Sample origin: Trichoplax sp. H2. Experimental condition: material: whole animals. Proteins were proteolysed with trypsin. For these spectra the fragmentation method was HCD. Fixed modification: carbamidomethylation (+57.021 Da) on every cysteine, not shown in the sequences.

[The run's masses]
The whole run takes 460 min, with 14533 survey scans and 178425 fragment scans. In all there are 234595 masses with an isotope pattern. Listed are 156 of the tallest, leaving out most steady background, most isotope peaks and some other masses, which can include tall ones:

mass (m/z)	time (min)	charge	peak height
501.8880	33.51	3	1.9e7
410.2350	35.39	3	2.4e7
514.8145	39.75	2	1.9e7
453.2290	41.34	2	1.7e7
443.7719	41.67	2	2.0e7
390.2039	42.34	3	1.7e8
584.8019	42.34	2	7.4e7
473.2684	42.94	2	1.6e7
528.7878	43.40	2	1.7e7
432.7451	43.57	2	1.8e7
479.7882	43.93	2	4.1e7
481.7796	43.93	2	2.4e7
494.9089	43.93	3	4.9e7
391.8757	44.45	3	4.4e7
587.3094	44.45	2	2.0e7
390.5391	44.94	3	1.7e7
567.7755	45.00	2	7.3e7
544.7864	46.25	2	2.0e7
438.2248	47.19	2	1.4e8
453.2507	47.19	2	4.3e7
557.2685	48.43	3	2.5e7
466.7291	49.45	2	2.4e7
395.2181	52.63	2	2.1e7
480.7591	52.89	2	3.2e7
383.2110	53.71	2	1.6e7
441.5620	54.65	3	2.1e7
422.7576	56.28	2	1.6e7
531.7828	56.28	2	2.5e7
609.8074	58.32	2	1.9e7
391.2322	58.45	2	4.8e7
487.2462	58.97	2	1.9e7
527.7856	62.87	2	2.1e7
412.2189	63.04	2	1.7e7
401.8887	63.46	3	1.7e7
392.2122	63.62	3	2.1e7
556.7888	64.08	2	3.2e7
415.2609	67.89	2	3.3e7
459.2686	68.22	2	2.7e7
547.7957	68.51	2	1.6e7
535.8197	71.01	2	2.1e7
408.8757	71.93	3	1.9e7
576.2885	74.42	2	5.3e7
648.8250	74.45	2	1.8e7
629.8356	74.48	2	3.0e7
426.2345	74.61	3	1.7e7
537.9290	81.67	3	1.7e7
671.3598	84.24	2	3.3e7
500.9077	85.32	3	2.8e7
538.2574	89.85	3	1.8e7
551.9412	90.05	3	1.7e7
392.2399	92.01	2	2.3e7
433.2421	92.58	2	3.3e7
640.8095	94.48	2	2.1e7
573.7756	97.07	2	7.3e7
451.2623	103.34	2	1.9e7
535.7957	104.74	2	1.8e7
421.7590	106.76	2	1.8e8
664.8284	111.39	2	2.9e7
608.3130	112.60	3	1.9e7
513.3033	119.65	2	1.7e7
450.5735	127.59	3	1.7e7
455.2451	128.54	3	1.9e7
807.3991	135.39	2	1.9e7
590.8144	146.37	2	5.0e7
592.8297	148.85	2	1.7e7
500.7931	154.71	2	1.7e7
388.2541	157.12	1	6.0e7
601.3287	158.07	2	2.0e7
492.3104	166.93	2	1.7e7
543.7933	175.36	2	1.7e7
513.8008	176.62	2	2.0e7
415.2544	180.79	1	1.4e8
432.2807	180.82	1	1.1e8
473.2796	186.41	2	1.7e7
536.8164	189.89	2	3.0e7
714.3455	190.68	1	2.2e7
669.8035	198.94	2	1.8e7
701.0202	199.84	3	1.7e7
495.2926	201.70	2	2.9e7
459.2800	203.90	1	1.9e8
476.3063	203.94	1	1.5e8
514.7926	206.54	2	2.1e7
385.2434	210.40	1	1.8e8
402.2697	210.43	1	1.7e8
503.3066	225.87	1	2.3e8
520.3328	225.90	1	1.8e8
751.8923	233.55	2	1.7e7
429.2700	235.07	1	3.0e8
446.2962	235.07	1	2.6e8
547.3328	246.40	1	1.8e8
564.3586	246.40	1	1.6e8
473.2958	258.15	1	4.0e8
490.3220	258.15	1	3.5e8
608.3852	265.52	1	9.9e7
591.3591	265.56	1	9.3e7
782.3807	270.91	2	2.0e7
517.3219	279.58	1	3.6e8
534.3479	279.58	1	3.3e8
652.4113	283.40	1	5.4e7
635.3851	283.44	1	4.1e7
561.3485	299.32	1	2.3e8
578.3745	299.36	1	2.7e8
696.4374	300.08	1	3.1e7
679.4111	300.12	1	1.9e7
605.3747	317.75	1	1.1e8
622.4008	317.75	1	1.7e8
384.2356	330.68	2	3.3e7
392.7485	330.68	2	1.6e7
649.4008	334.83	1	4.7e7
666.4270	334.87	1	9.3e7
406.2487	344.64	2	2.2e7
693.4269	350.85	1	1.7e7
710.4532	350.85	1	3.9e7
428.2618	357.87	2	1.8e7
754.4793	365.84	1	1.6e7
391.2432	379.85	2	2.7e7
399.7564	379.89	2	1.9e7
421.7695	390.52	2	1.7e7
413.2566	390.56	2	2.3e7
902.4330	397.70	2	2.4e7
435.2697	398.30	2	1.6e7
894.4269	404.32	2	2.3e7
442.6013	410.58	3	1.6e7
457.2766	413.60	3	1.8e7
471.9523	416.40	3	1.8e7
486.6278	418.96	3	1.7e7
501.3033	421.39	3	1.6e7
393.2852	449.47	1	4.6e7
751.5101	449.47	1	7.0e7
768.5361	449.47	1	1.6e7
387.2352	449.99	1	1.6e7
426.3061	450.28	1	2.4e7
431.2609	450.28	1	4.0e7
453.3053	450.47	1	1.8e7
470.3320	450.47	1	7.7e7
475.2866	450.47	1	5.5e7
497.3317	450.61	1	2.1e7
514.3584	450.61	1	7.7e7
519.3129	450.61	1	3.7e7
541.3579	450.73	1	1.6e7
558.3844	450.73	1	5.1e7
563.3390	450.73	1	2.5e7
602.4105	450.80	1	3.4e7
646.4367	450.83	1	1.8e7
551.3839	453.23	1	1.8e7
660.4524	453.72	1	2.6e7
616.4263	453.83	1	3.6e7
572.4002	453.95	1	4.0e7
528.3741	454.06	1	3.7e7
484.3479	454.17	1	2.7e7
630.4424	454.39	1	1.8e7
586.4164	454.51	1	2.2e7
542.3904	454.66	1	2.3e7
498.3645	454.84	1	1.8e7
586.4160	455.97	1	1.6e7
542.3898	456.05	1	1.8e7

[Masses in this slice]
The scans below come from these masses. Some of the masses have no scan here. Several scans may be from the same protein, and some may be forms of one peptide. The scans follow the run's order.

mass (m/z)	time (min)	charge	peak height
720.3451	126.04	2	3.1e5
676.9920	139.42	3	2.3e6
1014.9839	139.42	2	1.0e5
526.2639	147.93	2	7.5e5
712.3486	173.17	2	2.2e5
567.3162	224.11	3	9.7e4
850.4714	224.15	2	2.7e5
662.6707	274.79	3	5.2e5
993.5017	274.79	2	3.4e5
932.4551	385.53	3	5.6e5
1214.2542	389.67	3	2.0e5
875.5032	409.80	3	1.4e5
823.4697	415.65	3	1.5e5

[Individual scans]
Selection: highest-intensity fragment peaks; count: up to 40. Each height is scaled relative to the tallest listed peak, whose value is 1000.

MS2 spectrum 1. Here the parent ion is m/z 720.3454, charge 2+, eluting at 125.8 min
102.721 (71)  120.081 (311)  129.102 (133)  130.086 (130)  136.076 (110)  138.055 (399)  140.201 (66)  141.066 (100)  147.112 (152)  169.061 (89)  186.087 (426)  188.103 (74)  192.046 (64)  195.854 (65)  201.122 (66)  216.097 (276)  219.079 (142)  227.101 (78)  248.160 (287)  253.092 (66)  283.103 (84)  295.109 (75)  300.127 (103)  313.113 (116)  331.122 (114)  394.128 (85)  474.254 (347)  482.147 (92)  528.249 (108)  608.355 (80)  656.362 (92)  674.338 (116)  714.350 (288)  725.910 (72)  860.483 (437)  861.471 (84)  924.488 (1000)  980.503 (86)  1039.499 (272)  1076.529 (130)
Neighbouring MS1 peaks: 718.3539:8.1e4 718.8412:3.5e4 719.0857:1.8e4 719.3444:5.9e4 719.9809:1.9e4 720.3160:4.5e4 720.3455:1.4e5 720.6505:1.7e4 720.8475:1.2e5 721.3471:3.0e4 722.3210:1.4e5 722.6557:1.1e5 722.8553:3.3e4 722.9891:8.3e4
Peak annotations: 924.488 (y8) | 860.483 (y8-CH4SO) | 186.087 (b2) | 714.350 (y6) | 216.097 (NT internal) | 1039.499 (y9) | 147.112 (y1) | 219.079 (M(+15.99)A internal) | 129.102 (y1-H2O) | 130.086 (y1-NH3) | 313.113 (NTD-H2O internal) | 331.122 (NTD internal) | 136.076 (immonium Y) | 528.249 (y4) | 300.127 (b3) | 169.061 (b2-NH3) | 283.103 (b3-NH3) | 188.103 (NT-CO internal) | 201.122 (IS internal)
Putative peptide: ANNTDPISVM(+15.99)AYK
Confidence in the match: 99%
Protein: Cystathionine beta-synthase (TRIADDRAFT_30632, B3S7J1, Trichoplax adhaerens)

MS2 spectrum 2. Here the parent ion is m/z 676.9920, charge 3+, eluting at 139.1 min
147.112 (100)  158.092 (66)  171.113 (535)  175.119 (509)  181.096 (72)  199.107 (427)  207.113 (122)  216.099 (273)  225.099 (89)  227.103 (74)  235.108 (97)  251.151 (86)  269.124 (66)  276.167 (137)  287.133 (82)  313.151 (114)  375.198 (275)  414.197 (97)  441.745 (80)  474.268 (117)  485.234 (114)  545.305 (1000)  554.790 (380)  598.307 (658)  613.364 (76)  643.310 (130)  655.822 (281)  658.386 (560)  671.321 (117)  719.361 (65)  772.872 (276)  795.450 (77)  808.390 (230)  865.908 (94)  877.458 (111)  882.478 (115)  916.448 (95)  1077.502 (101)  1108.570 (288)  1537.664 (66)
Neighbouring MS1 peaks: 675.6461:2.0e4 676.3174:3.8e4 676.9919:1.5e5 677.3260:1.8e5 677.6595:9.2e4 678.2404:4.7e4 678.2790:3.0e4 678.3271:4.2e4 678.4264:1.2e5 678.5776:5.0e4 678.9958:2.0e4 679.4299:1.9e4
Peak annotations: 545.305 (y5) | 598.307 (y11²⁺) | 658.386 (y6) | 171.113 (a2) | 175.119 (y1) | 199.107 (b2) | 554.790 (y10²⁺) | 1108.570 (y10) | 655.822 (y12²⁺) | 772.872 (y14²⁺) | 375.198 (y3) | 216.099 (TN internal) | 808.390 (y15²⁺) | 643.310 (y18³⁺) | 207.113 (SF-CO internal) | 671.321 (p-NH3³⁺) | 474.268 (y4) | 882.478 (y8) | 485.234 (b5) | 313.151 (PTN internal) | 235.108 (SF internal) | 414.197 (b4) | 225.099 (SH internal) | 251.151 (HI internal) | 287.133 (y2-NH3) | 441.745 (y8²⁺) | 795.450 (y7) | 227.103 (PE internal) | 181.096 (b2-H2O) | 158.092 (y1-NH3)
Putative peptide: TPTNASFDSPESHIAVAER
Confidence in the match: 99%
Protein: Cystathionine beta-synthase (TRIADDRAFT_30632, B3S7J1, Trichoplax adhaerens)

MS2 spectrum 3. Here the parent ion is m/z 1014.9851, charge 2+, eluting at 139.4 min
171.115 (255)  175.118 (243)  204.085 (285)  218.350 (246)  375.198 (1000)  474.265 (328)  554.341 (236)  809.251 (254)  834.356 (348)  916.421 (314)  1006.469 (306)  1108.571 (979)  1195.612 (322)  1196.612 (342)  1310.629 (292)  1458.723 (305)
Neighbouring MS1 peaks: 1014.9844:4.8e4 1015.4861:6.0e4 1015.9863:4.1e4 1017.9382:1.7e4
Same neutral mass as scan 2, at another charge and at about the same time. The peaks in common include that scan's y1, y3, y4 and y10.
Peak annotations: 375.198 (y3) | 1108.571 (y10) | 834.356 (b8) | 1196.612 (y11 13C) | 474.265 (y4) | 1195.612 (y11) | 1006.469 (p-NH3²⁺) | 1310.629 (y12) | 171.115 (a2) | 175.118 (y1)
Putative peptide: TPTNASFDSPESHIAVAER
Confidence in the match: 90%
Protein: Cystathionine beta-synthase (TRIADDRAFT_30632, B3S7J1, Trichoplax adhaerens)

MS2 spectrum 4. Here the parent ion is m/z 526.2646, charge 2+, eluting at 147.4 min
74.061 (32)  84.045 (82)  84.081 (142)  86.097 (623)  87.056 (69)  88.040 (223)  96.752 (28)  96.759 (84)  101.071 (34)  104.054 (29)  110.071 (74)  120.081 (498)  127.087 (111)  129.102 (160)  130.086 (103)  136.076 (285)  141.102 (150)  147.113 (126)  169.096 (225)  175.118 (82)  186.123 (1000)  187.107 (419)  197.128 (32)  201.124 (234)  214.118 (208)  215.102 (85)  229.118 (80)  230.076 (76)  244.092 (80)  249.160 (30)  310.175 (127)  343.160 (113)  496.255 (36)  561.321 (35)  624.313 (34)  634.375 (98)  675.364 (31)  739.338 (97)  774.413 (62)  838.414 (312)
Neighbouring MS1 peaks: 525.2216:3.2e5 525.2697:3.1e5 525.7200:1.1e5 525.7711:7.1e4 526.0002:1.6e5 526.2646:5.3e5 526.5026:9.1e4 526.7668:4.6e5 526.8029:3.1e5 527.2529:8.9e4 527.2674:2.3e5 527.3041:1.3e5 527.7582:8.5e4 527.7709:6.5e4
Peak annotations: 186.123 (a2) | 838.414 (y6) | 136.076 (immonium Y) | 88.040 (immonium D) | 214.118 (b2) | 129.102 (y1-H2O) | 84.081 (immonium K-NH3) | 310.175 (y2) | 147.113 (y1) | 343.160 (VDQ internal) | 130.086 (y1-NH3) | 739.338 (y5) | 84.045 (immonium Q-NH3) | 87.056 (a1) | 496.255 (y3) | 101.071 (immonium Q) | 624.313 (y4)
Putative peptide: NVVDQWYK
Confidence in the match: 99%
Protein: Cystathionine beta-synthase (TRIADDRAFT_30632, B3S7J1, Trichoplax adhaerens)

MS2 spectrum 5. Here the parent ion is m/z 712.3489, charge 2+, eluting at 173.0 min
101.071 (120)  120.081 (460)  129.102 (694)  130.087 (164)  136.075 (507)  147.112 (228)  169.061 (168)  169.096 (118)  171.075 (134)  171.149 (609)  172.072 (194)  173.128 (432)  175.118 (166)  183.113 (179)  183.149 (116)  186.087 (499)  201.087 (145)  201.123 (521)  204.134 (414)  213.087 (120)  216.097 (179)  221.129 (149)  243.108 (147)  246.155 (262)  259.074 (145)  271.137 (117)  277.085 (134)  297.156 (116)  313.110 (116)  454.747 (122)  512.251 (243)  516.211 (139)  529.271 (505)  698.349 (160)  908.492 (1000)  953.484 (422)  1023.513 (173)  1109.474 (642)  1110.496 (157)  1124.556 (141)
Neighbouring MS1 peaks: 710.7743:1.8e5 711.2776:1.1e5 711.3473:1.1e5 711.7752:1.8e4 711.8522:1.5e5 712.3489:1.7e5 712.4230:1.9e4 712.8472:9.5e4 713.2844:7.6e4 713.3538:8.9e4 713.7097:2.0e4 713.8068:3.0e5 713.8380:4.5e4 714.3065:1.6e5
Compared with scan 1, the neutral mass is about 15.99 Da lighter. Recurring here: that scan's b2 and y1. Shifted by that mass: scan 1's y4 to 512.251, y6 to 698.349, y8 to 908.492, y9 to 1023.513.
Peak annotations: 908.492 (y8) | 129.102 (y1-H2O) | 136.075 (immonium Y) | 186.087 (b2) | 512.251 (y4) | 147.112 (y1) | 1023.513 (y9) | 169.061 (b2-NH3) | 130.087 (y1-NH3) | 698.349 (y6) | 1124.556 (y10) | 516.211 (b5) | 454.747 (y8²⁺)
Putative peptide: ANNTDPISVMAYK
Confidence in the match: 99%
Protein: Cystathionine beta-synthase (TRIADDRAFT_30632, B3S7J1, Trichoplax adhaerens)

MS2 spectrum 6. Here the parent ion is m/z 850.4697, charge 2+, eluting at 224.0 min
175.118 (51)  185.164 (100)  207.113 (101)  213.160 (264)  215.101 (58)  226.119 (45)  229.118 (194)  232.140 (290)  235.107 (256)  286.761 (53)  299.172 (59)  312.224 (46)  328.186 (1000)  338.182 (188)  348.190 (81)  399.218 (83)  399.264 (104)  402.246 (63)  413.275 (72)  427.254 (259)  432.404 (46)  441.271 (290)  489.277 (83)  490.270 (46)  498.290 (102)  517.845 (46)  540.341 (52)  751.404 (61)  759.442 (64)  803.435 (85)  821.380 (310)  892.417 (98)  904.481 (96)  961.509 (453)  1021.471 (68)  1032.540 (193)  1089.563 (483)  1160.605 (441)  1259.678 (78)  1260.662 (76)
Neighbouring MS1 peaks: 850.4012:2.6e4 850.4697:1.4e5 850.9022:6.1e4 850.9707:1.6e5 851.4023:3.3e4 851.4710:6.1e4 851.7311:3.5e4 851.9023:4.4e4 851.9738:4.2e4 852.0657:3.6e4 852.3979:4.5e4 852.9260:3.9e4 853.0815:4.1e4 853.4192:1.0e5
Peak annotations: 328.186 (b3) | 1089.563 (y13) | 961.509 (y11) | 1160.605 (y14) | 232.140 (y2) | 441.271 (b4) | 213.160 (VL internal) | 427.254 (DVLV internal) | 229.118 (b2) | 1032.540 (y12) | 185.164 (VL-CO internal) | 904.481 (y10) | 803.435 (y9) | 489.277 (y5) | 1259.678 (y15) | 413.275 (a4) | 402.246 (y4) | 299.172 (VAGA internal) | 215.101 (DV internal) | 540.341 (b5) | 175.118 (y1)
Putative peptide: IDVLVAGAGTGGTVSGIGR
Confidence in the match: 99%
Protein: Cystathionine beta-synthase (TRIADDRAFT_30632, B3S7J1, Trichoplax adhaerens)

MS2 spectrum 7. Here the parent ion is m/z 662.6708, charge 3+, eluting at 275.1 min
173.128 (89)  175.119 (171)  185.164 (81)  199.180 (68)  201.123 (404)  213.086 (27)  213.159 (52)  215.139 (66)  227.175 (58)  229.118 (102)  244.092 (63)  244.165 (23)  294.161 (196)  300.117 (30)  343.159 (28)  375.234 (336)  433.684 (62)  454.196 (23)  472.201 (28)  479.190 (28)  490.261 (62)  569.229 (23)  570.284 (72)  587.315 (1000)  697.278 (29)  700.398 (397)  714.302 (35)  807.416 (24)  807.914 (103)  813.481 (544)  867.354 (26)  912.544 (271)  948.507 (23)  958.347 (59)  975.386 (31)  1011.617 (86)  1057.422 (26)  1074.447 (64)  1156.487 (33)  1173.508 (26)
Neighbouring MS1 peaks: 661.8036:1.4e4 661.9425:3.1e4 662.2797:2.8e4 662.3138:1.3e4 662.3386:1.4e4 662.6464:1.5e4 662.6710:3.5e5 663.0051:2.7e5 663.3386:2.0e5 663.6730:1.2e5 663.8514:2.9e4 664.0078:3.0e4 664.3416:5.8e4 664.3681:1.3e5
Peak annotations: 587.315 (y5) | 813.481 (y7) | 201.123 (a2) | 700.398 (y6) | 375.234 (y3) | 912.544 (y8) | 294.161 (y5²⁺) | 175.119 (y1) | 229.118 (b2) | 1011.617 (y9) | 185.164 (VI-CO internal) | 570.284 (y5-NH3) | 199.180 (IL-CO internal) | 1074.447 (b9) | 244.092 (NE internal) | 490.261 (y4) | 958.347 (b8-NH3) | 227.175 (IL internal) | 213.159 (VI internal) | 714.302 (b6) | 1156.487 (b10-NH3) | 975.386 (b8) | 300.117 (PDS internal) | 697.278 (b6-NH3) | 472.201 (b4) | 343.159 (b3) | 213.086 (PD internal) | 1057.422 (b9-NH3) | 1173.508 (b10) | 454.196 (b4-H2O)
Putative peptide: DLNENQTCVVILPDSIR
Confidence in the match: 99%
Protein: Cystathionine beta-synthase (TRIADDRAFT_30632, B3S7J1, Trichoplax adhaerens)

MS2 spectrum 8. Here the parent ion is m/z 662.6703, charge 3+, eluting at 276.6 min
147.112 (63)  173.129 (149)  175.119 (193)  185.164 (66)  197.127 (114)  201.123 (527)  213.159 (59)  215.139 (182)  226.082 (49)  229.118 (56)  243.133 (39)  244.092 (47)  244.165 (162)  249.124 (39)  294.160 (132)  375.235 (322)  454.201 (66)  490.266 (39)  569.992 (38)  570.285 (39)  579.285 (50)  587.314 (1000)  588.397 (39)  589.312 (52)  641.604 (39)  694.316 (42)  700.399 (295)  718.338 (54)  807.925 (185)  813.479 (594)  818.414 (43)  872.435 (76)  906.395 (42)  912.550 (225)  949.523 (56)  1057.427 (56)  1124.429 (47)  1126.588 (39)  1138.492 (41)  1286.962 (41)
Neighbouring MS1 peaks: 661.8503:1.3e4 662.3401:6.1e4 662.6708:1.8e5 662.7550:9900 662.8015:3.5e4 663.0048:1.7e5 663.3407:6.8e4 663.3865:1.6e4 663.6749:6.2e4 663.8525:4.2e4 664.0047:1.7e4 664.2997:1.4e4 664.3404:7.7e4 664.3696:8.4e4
Same precursor as scan 7, but 2 min later. Shared peaks include scan 7's y1, y3, y4, y5, y5²⁺, y6, y7 and y8.
Peak annotations: 587.314 (y5) | 813.479 (y7) | 201.123 (a2) | 375.235 (y3) | 700.399 (y6) | 912.550 (y8) | 175.119 (y1) | 294.160 (y5²⁺) | 185.164 (VI-CO internal) | 213.159 (VI internal) | 229.118 (b2) | 1057.427 (b9-NH3) | 226.082 (NE-H2O internal) | 244.092 (NE internal) | 570.285 (y5-NH3) | 490.266 (y4)
Putative peptide: DLNENQTCVVILPDSIR
Confidence in the match: 99%
Protein: Cystathionine beta-synthase (TRIADDRAFT_30632, B3S7J1, Trichoplax adhaerens)

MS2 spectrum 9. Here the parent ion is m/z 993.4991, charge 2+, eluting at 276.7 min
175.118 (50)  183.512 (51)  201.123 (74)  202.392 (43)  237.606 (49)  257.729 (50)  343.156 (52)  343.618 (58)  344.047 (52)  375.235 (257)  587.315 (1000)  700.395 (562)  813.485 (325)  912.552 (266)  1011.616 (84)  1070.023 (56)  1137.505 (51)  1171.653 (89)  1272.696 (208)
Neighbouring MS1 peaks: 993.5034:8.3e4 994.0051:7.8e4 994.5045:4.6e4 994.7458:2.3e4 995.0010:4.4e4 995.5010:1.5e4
Same neutral mass as scan 8, at another charge and at about the same time. Shared peaks include that scan's y1, y3, y5, y6, y7 and y8.
Peak annotations: 587.315 (y5) | 700.395 (y6) | 813.485 (y7) | 912.552 (y8) | 375.235 (y3) | 1272.696 (y11) | 1171.653 (y10) | 1011.616 (y9) | 201.123 (a2) | 343.156 (b3) | 175.118 (y1)
Putative peptide: DLNENQTCVVILPDSIR
Confidence in the match: 99%
Protein: Cystathionine beta-synthase (TRIADDRAFT_30632, B3S7J1, Trichoplax adhaerens)

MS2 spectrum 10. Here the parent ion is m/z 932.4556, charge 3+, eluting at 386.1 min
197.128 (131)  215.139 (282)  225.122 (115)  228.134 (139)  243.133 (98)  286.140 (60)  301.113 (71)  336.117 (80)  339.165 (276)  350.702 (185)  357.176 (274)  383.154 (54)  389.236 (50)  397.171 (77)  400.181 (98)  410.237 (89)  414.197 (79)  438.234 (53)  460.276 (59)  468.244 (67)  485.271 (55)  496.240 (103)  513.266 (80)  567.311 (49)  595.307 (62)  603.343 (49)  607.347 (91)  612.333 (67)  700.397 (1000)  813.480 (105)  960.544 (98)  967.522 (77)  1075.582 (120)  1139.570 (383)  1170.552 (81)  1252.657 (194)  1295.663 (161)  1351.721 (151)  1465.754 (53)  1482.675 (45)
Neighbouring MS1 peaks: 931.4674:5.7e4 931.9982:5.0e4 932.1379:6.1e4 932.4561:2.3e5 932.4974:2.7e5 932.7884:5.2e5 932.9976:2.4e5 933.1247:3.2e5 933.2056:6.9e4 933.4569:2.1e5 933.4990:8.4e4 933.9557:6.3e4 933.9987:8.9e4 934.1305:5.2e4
Peak annotations: 700.397 (y6) | 215.139 (a2) | 339.165 (b3-H2O) | 357.176 (b3) | 350.702 (y6²⁺) | 1295.663 (y11) | 1075.582 (y9) | 225.122 (b2-H2O) | 813.480 (y7) | 243.133 (b2) | 960.544 (y8) | 1170.552 (y21²⁺) | 336.117 (GYD internal) | 286.140 (VEG internal) | 485.271 (y4-NH3) | 438.234 (b4-H2O) | 1465.754 (y13) | 603.343 (y5) | 1482.675 (b14-H2O)
Putative peptide: ELNVDSSGYHVEGIGYDFIPTVIDR
Confidence in the match: 90%
Protein: Cystathionine beta-synthase (TRIADDRAFT_30632, B3S7J1, Trichoplax adhaerens)
Probably mixed in: LNEGVVIGDGGFVFALEK [z=2] - 228.134 (b2) | 389.236 (y3) | 414.197 (b4) | 460.276 (y4) | 513.266 (b5) | 607.347 (y5) | 612.333 (b6) | 967.522 (y9) | 1139.570 (y11) | 1252.657 (y12) | 1351.721 (y13)

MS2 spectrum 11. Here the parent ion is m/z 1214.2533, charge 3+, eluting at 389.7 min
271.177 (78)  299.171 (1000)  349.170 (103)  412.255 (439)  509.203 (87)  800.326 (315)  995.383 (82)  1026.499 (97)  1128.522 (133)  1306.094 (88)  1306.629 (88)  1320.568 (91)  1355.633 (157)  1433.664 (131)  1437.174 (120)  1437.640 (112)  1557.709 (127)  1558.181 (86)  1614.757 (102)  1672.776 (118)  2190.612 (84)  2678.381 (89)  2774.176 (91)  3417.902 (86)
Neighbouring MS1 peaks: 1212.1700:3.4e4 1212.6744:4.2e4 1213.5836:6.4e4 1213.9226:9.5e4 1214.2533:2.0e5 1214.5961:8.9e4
Peak annotations: 299.171 (b3) | 412.255 (b4) | 800.326 (y6) | 1355.633 (y11) | 1557.709 (y13) | 1437.174 (y25²⁺) | 349.170 (y3) | 1614.757 (y28²⁺) | 1026.499 (y8) | 1306.094 (y23²⁺) | 509.203 (y4) | 1558.181 (y27²⁺) | 271.177 (a3)
Putative peptide: NAIILNQYVN(+0.98)AGNPLAHYDTTAEELLYQCDSK isolated at M+1
Confidence in the match: 35%
Runners-up: NAIILNQYVNAGN(+0.98)PLAHYDTTAEELLYQCDSK isolated at M+1, probability 25%; NAIILNQYVNAGNPLAHYDTTAEELLYQCDSK isolated at M+2, probability 20%; NAIILN(+0.98)QYVNAGNPLAHYDTTAEELLYQCDSK isolated at M+1, probability 5%
Protein: Cystathionine beta-synthase (TRIADDRAFT_30632, B3S7J1, Trichoplax adhaerens)

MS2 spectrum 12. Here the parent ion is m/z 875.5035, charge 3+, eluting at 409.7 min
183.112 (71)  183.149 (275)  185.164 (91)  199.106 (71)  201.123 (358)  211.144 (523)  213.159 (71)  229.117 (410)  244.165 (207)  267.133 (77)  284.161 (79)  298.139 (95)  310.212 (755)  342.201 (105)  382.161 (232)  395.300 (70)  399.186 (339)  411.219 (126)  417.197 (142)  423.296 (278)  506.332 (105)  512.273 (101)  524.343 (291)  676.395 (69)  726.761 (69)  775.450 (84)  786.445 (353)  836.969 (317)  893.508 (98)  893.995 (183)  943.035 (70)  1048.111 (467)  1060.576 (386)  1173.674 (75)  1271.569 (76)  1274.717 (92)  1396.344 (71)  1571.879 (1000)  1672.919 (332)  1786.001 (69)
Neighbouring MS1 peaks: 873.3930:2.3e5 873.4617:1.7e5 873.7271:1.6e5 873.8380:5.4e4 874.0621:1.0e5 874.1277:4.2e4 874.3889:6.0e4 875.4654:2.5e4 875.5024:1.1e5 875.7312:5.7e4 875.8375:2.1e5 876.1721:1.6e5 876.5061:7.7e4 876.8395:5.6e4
Peak annotations: 1571.879 (y14) | 310.212 (PLV internal) | 211.144 (PL internal) | 1048.111 (y19²⁺) | 229.117 (b2) | 1060.576 (y9) | 201.123 (a2) | 786.445 (y14²⁺) | 1672.919 (y15) | 836.969 (y15²⁺) | 524.343 (PLVIT internal) | 423.296 (PLVI internal) | 183.149 (PL-CO internal) | 417.197 (DIST internal) | 411.219 (b4-H2O) | 342.201 (b3) | 512.273 (b5-H2O) | 893.508 (y16²⁺) | 1274.717 (y11) | 185.164 (LV-CO internal) | 775.450 (y6) | 1173.674 (y10) | 213.159 (LV internal) | 199.106 (TP internal) | 943.035 (y17²⁺) | 1786.001 (y16)
Putative peptide: LDISTPLVITPTVTIGEVVEIMKR
Confidence in the match: 90%
Protein: Cystathionine beta-synthase (TRIADDRAFT_30632, B3S7J1, Trichoplax adhaerens)

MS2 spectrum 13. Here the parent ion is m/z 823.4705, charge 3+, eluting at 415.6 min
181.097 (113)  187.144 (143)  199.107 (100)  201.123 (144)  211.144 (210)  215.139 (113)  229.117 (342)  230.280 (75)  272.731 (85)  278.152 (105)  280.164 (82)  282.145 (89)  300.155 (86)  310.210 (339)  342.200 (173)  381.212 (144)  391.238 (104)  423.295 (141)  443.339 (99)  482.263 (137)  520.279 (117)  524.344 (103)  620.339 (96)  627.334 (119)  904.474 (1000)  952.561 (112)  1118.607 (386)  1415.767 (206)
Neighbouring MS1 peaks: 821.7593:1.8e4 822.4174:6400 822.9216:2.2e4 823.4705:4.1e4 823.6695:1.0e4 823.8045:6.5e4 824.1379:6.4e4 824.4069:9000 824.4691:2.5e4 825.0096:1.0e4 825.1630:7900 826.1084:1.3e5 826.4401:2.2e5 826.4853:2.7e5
Against scan 12, this peptide measures about 156.10 Da lighter. Recurring here: scan 12's b2 and b3. Moved by the same mass: that scan's y9 to 904.474 (y8 here), y11 to 1118.607 (y10 here), y14 to 1415.767 (y13 here).
Peak annotations: 904.474 (y8) | 1118.607 (y10) | 229.117 (b2) | 310.210 (PLV internal) | 211.144 (PL internal) | 1415.767 (y13) | 342.200 (b3) | 201.123 (a2) | 187.144 (IT-CO internal) | 423.295 (PLVI internal) | 627.334 (b6) | 520.279 (y4) | 181.097 (TP-H2O internal) | 215.139 (IT internal) | 952.561 (b9) | 278.152 (y2) | 391.238 (y3) | 524.344 (PLVIT internal) | 199.107 (TP internal) | 282.145 (TPT-H2O internal) | 300.155 (TPT internal)
Putative peptide: LDISTPLVITPTVTIGEVVEIMK
Confidence in the match: 90%
Protein: Cystathionine beta-synthase (TRIADDRAFT_30632, B3S7J1, Trichoplax adhaerens)

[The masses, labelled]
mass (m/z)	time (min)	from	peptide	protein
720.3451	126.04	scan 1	ANNTDPISVM(+15.99)AYK	Cystathionine beta-synthase (B3S7J1)
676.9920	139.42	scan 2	TPTNASFDSPESHIAVAER	Cystathionine beta-synthase (B3S7J1)
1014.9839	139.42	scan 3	TPTNASFDSPESHIAVAER	Cystathionine beta-synthase (B3S7J1)
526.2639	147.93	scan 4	NVVDQWYK	Cystathionine beta-synthase (B3S7J1)
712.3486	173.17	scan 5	ANNTDPISVMAYK	Cystathionine beta-synthase (B3S7J1)
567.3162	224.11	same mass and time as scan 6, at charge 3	IDVLVAGAGTGGTVSGIGR	Cystathionine beta-synthase (B3S7J1)
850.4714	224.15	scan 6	IDVLVAGAGTGGTVSGIGR	Cystathionine beta-synthase (B3S7J1)
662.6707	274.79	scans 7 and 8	DLNENQTCVVILPDSIR	Cystathionine beta-synthase (B3S7J1)
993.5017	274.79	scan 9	DLNENQTCVVILPDSIR	Cystathionine beta-synthase (B3S7J1)
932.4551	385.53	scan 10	ELNVDSSGYHVEGIGYDFIPTVIDR	Cystathionine beta-synthase (B3S7J1)
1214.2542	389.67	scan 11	NAIILNQYVN(+0.98)AGNPLAHYDTTAEELLYQCDSK isolated at M+1 (uncertain)	Cystathionine beta-synthase (B3S7J1)
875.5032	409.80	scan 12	LDISTPLVITPTVTIGEVVEIMKR	Cystathionine beta-synthase (B3S7J1)
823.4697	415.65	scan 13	LDISTPLVITPTVTIGEVVEIMK	Cystathionine beta-synthase (B3S7J1)

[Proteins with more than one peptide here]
- Scans 1, 2, 3, 4, 5, 6, 7, 8, 9, 10, 11, 12 and 13: 9 peptides of Cystathionine beta-synthase (TRIADDRAFT_30632, B3S7J1, Trichoplax adhaerens). These scans cover residues 160-178, 185-235, 261-293, 331-347, 386-409 and 442-454 of its 522 residues.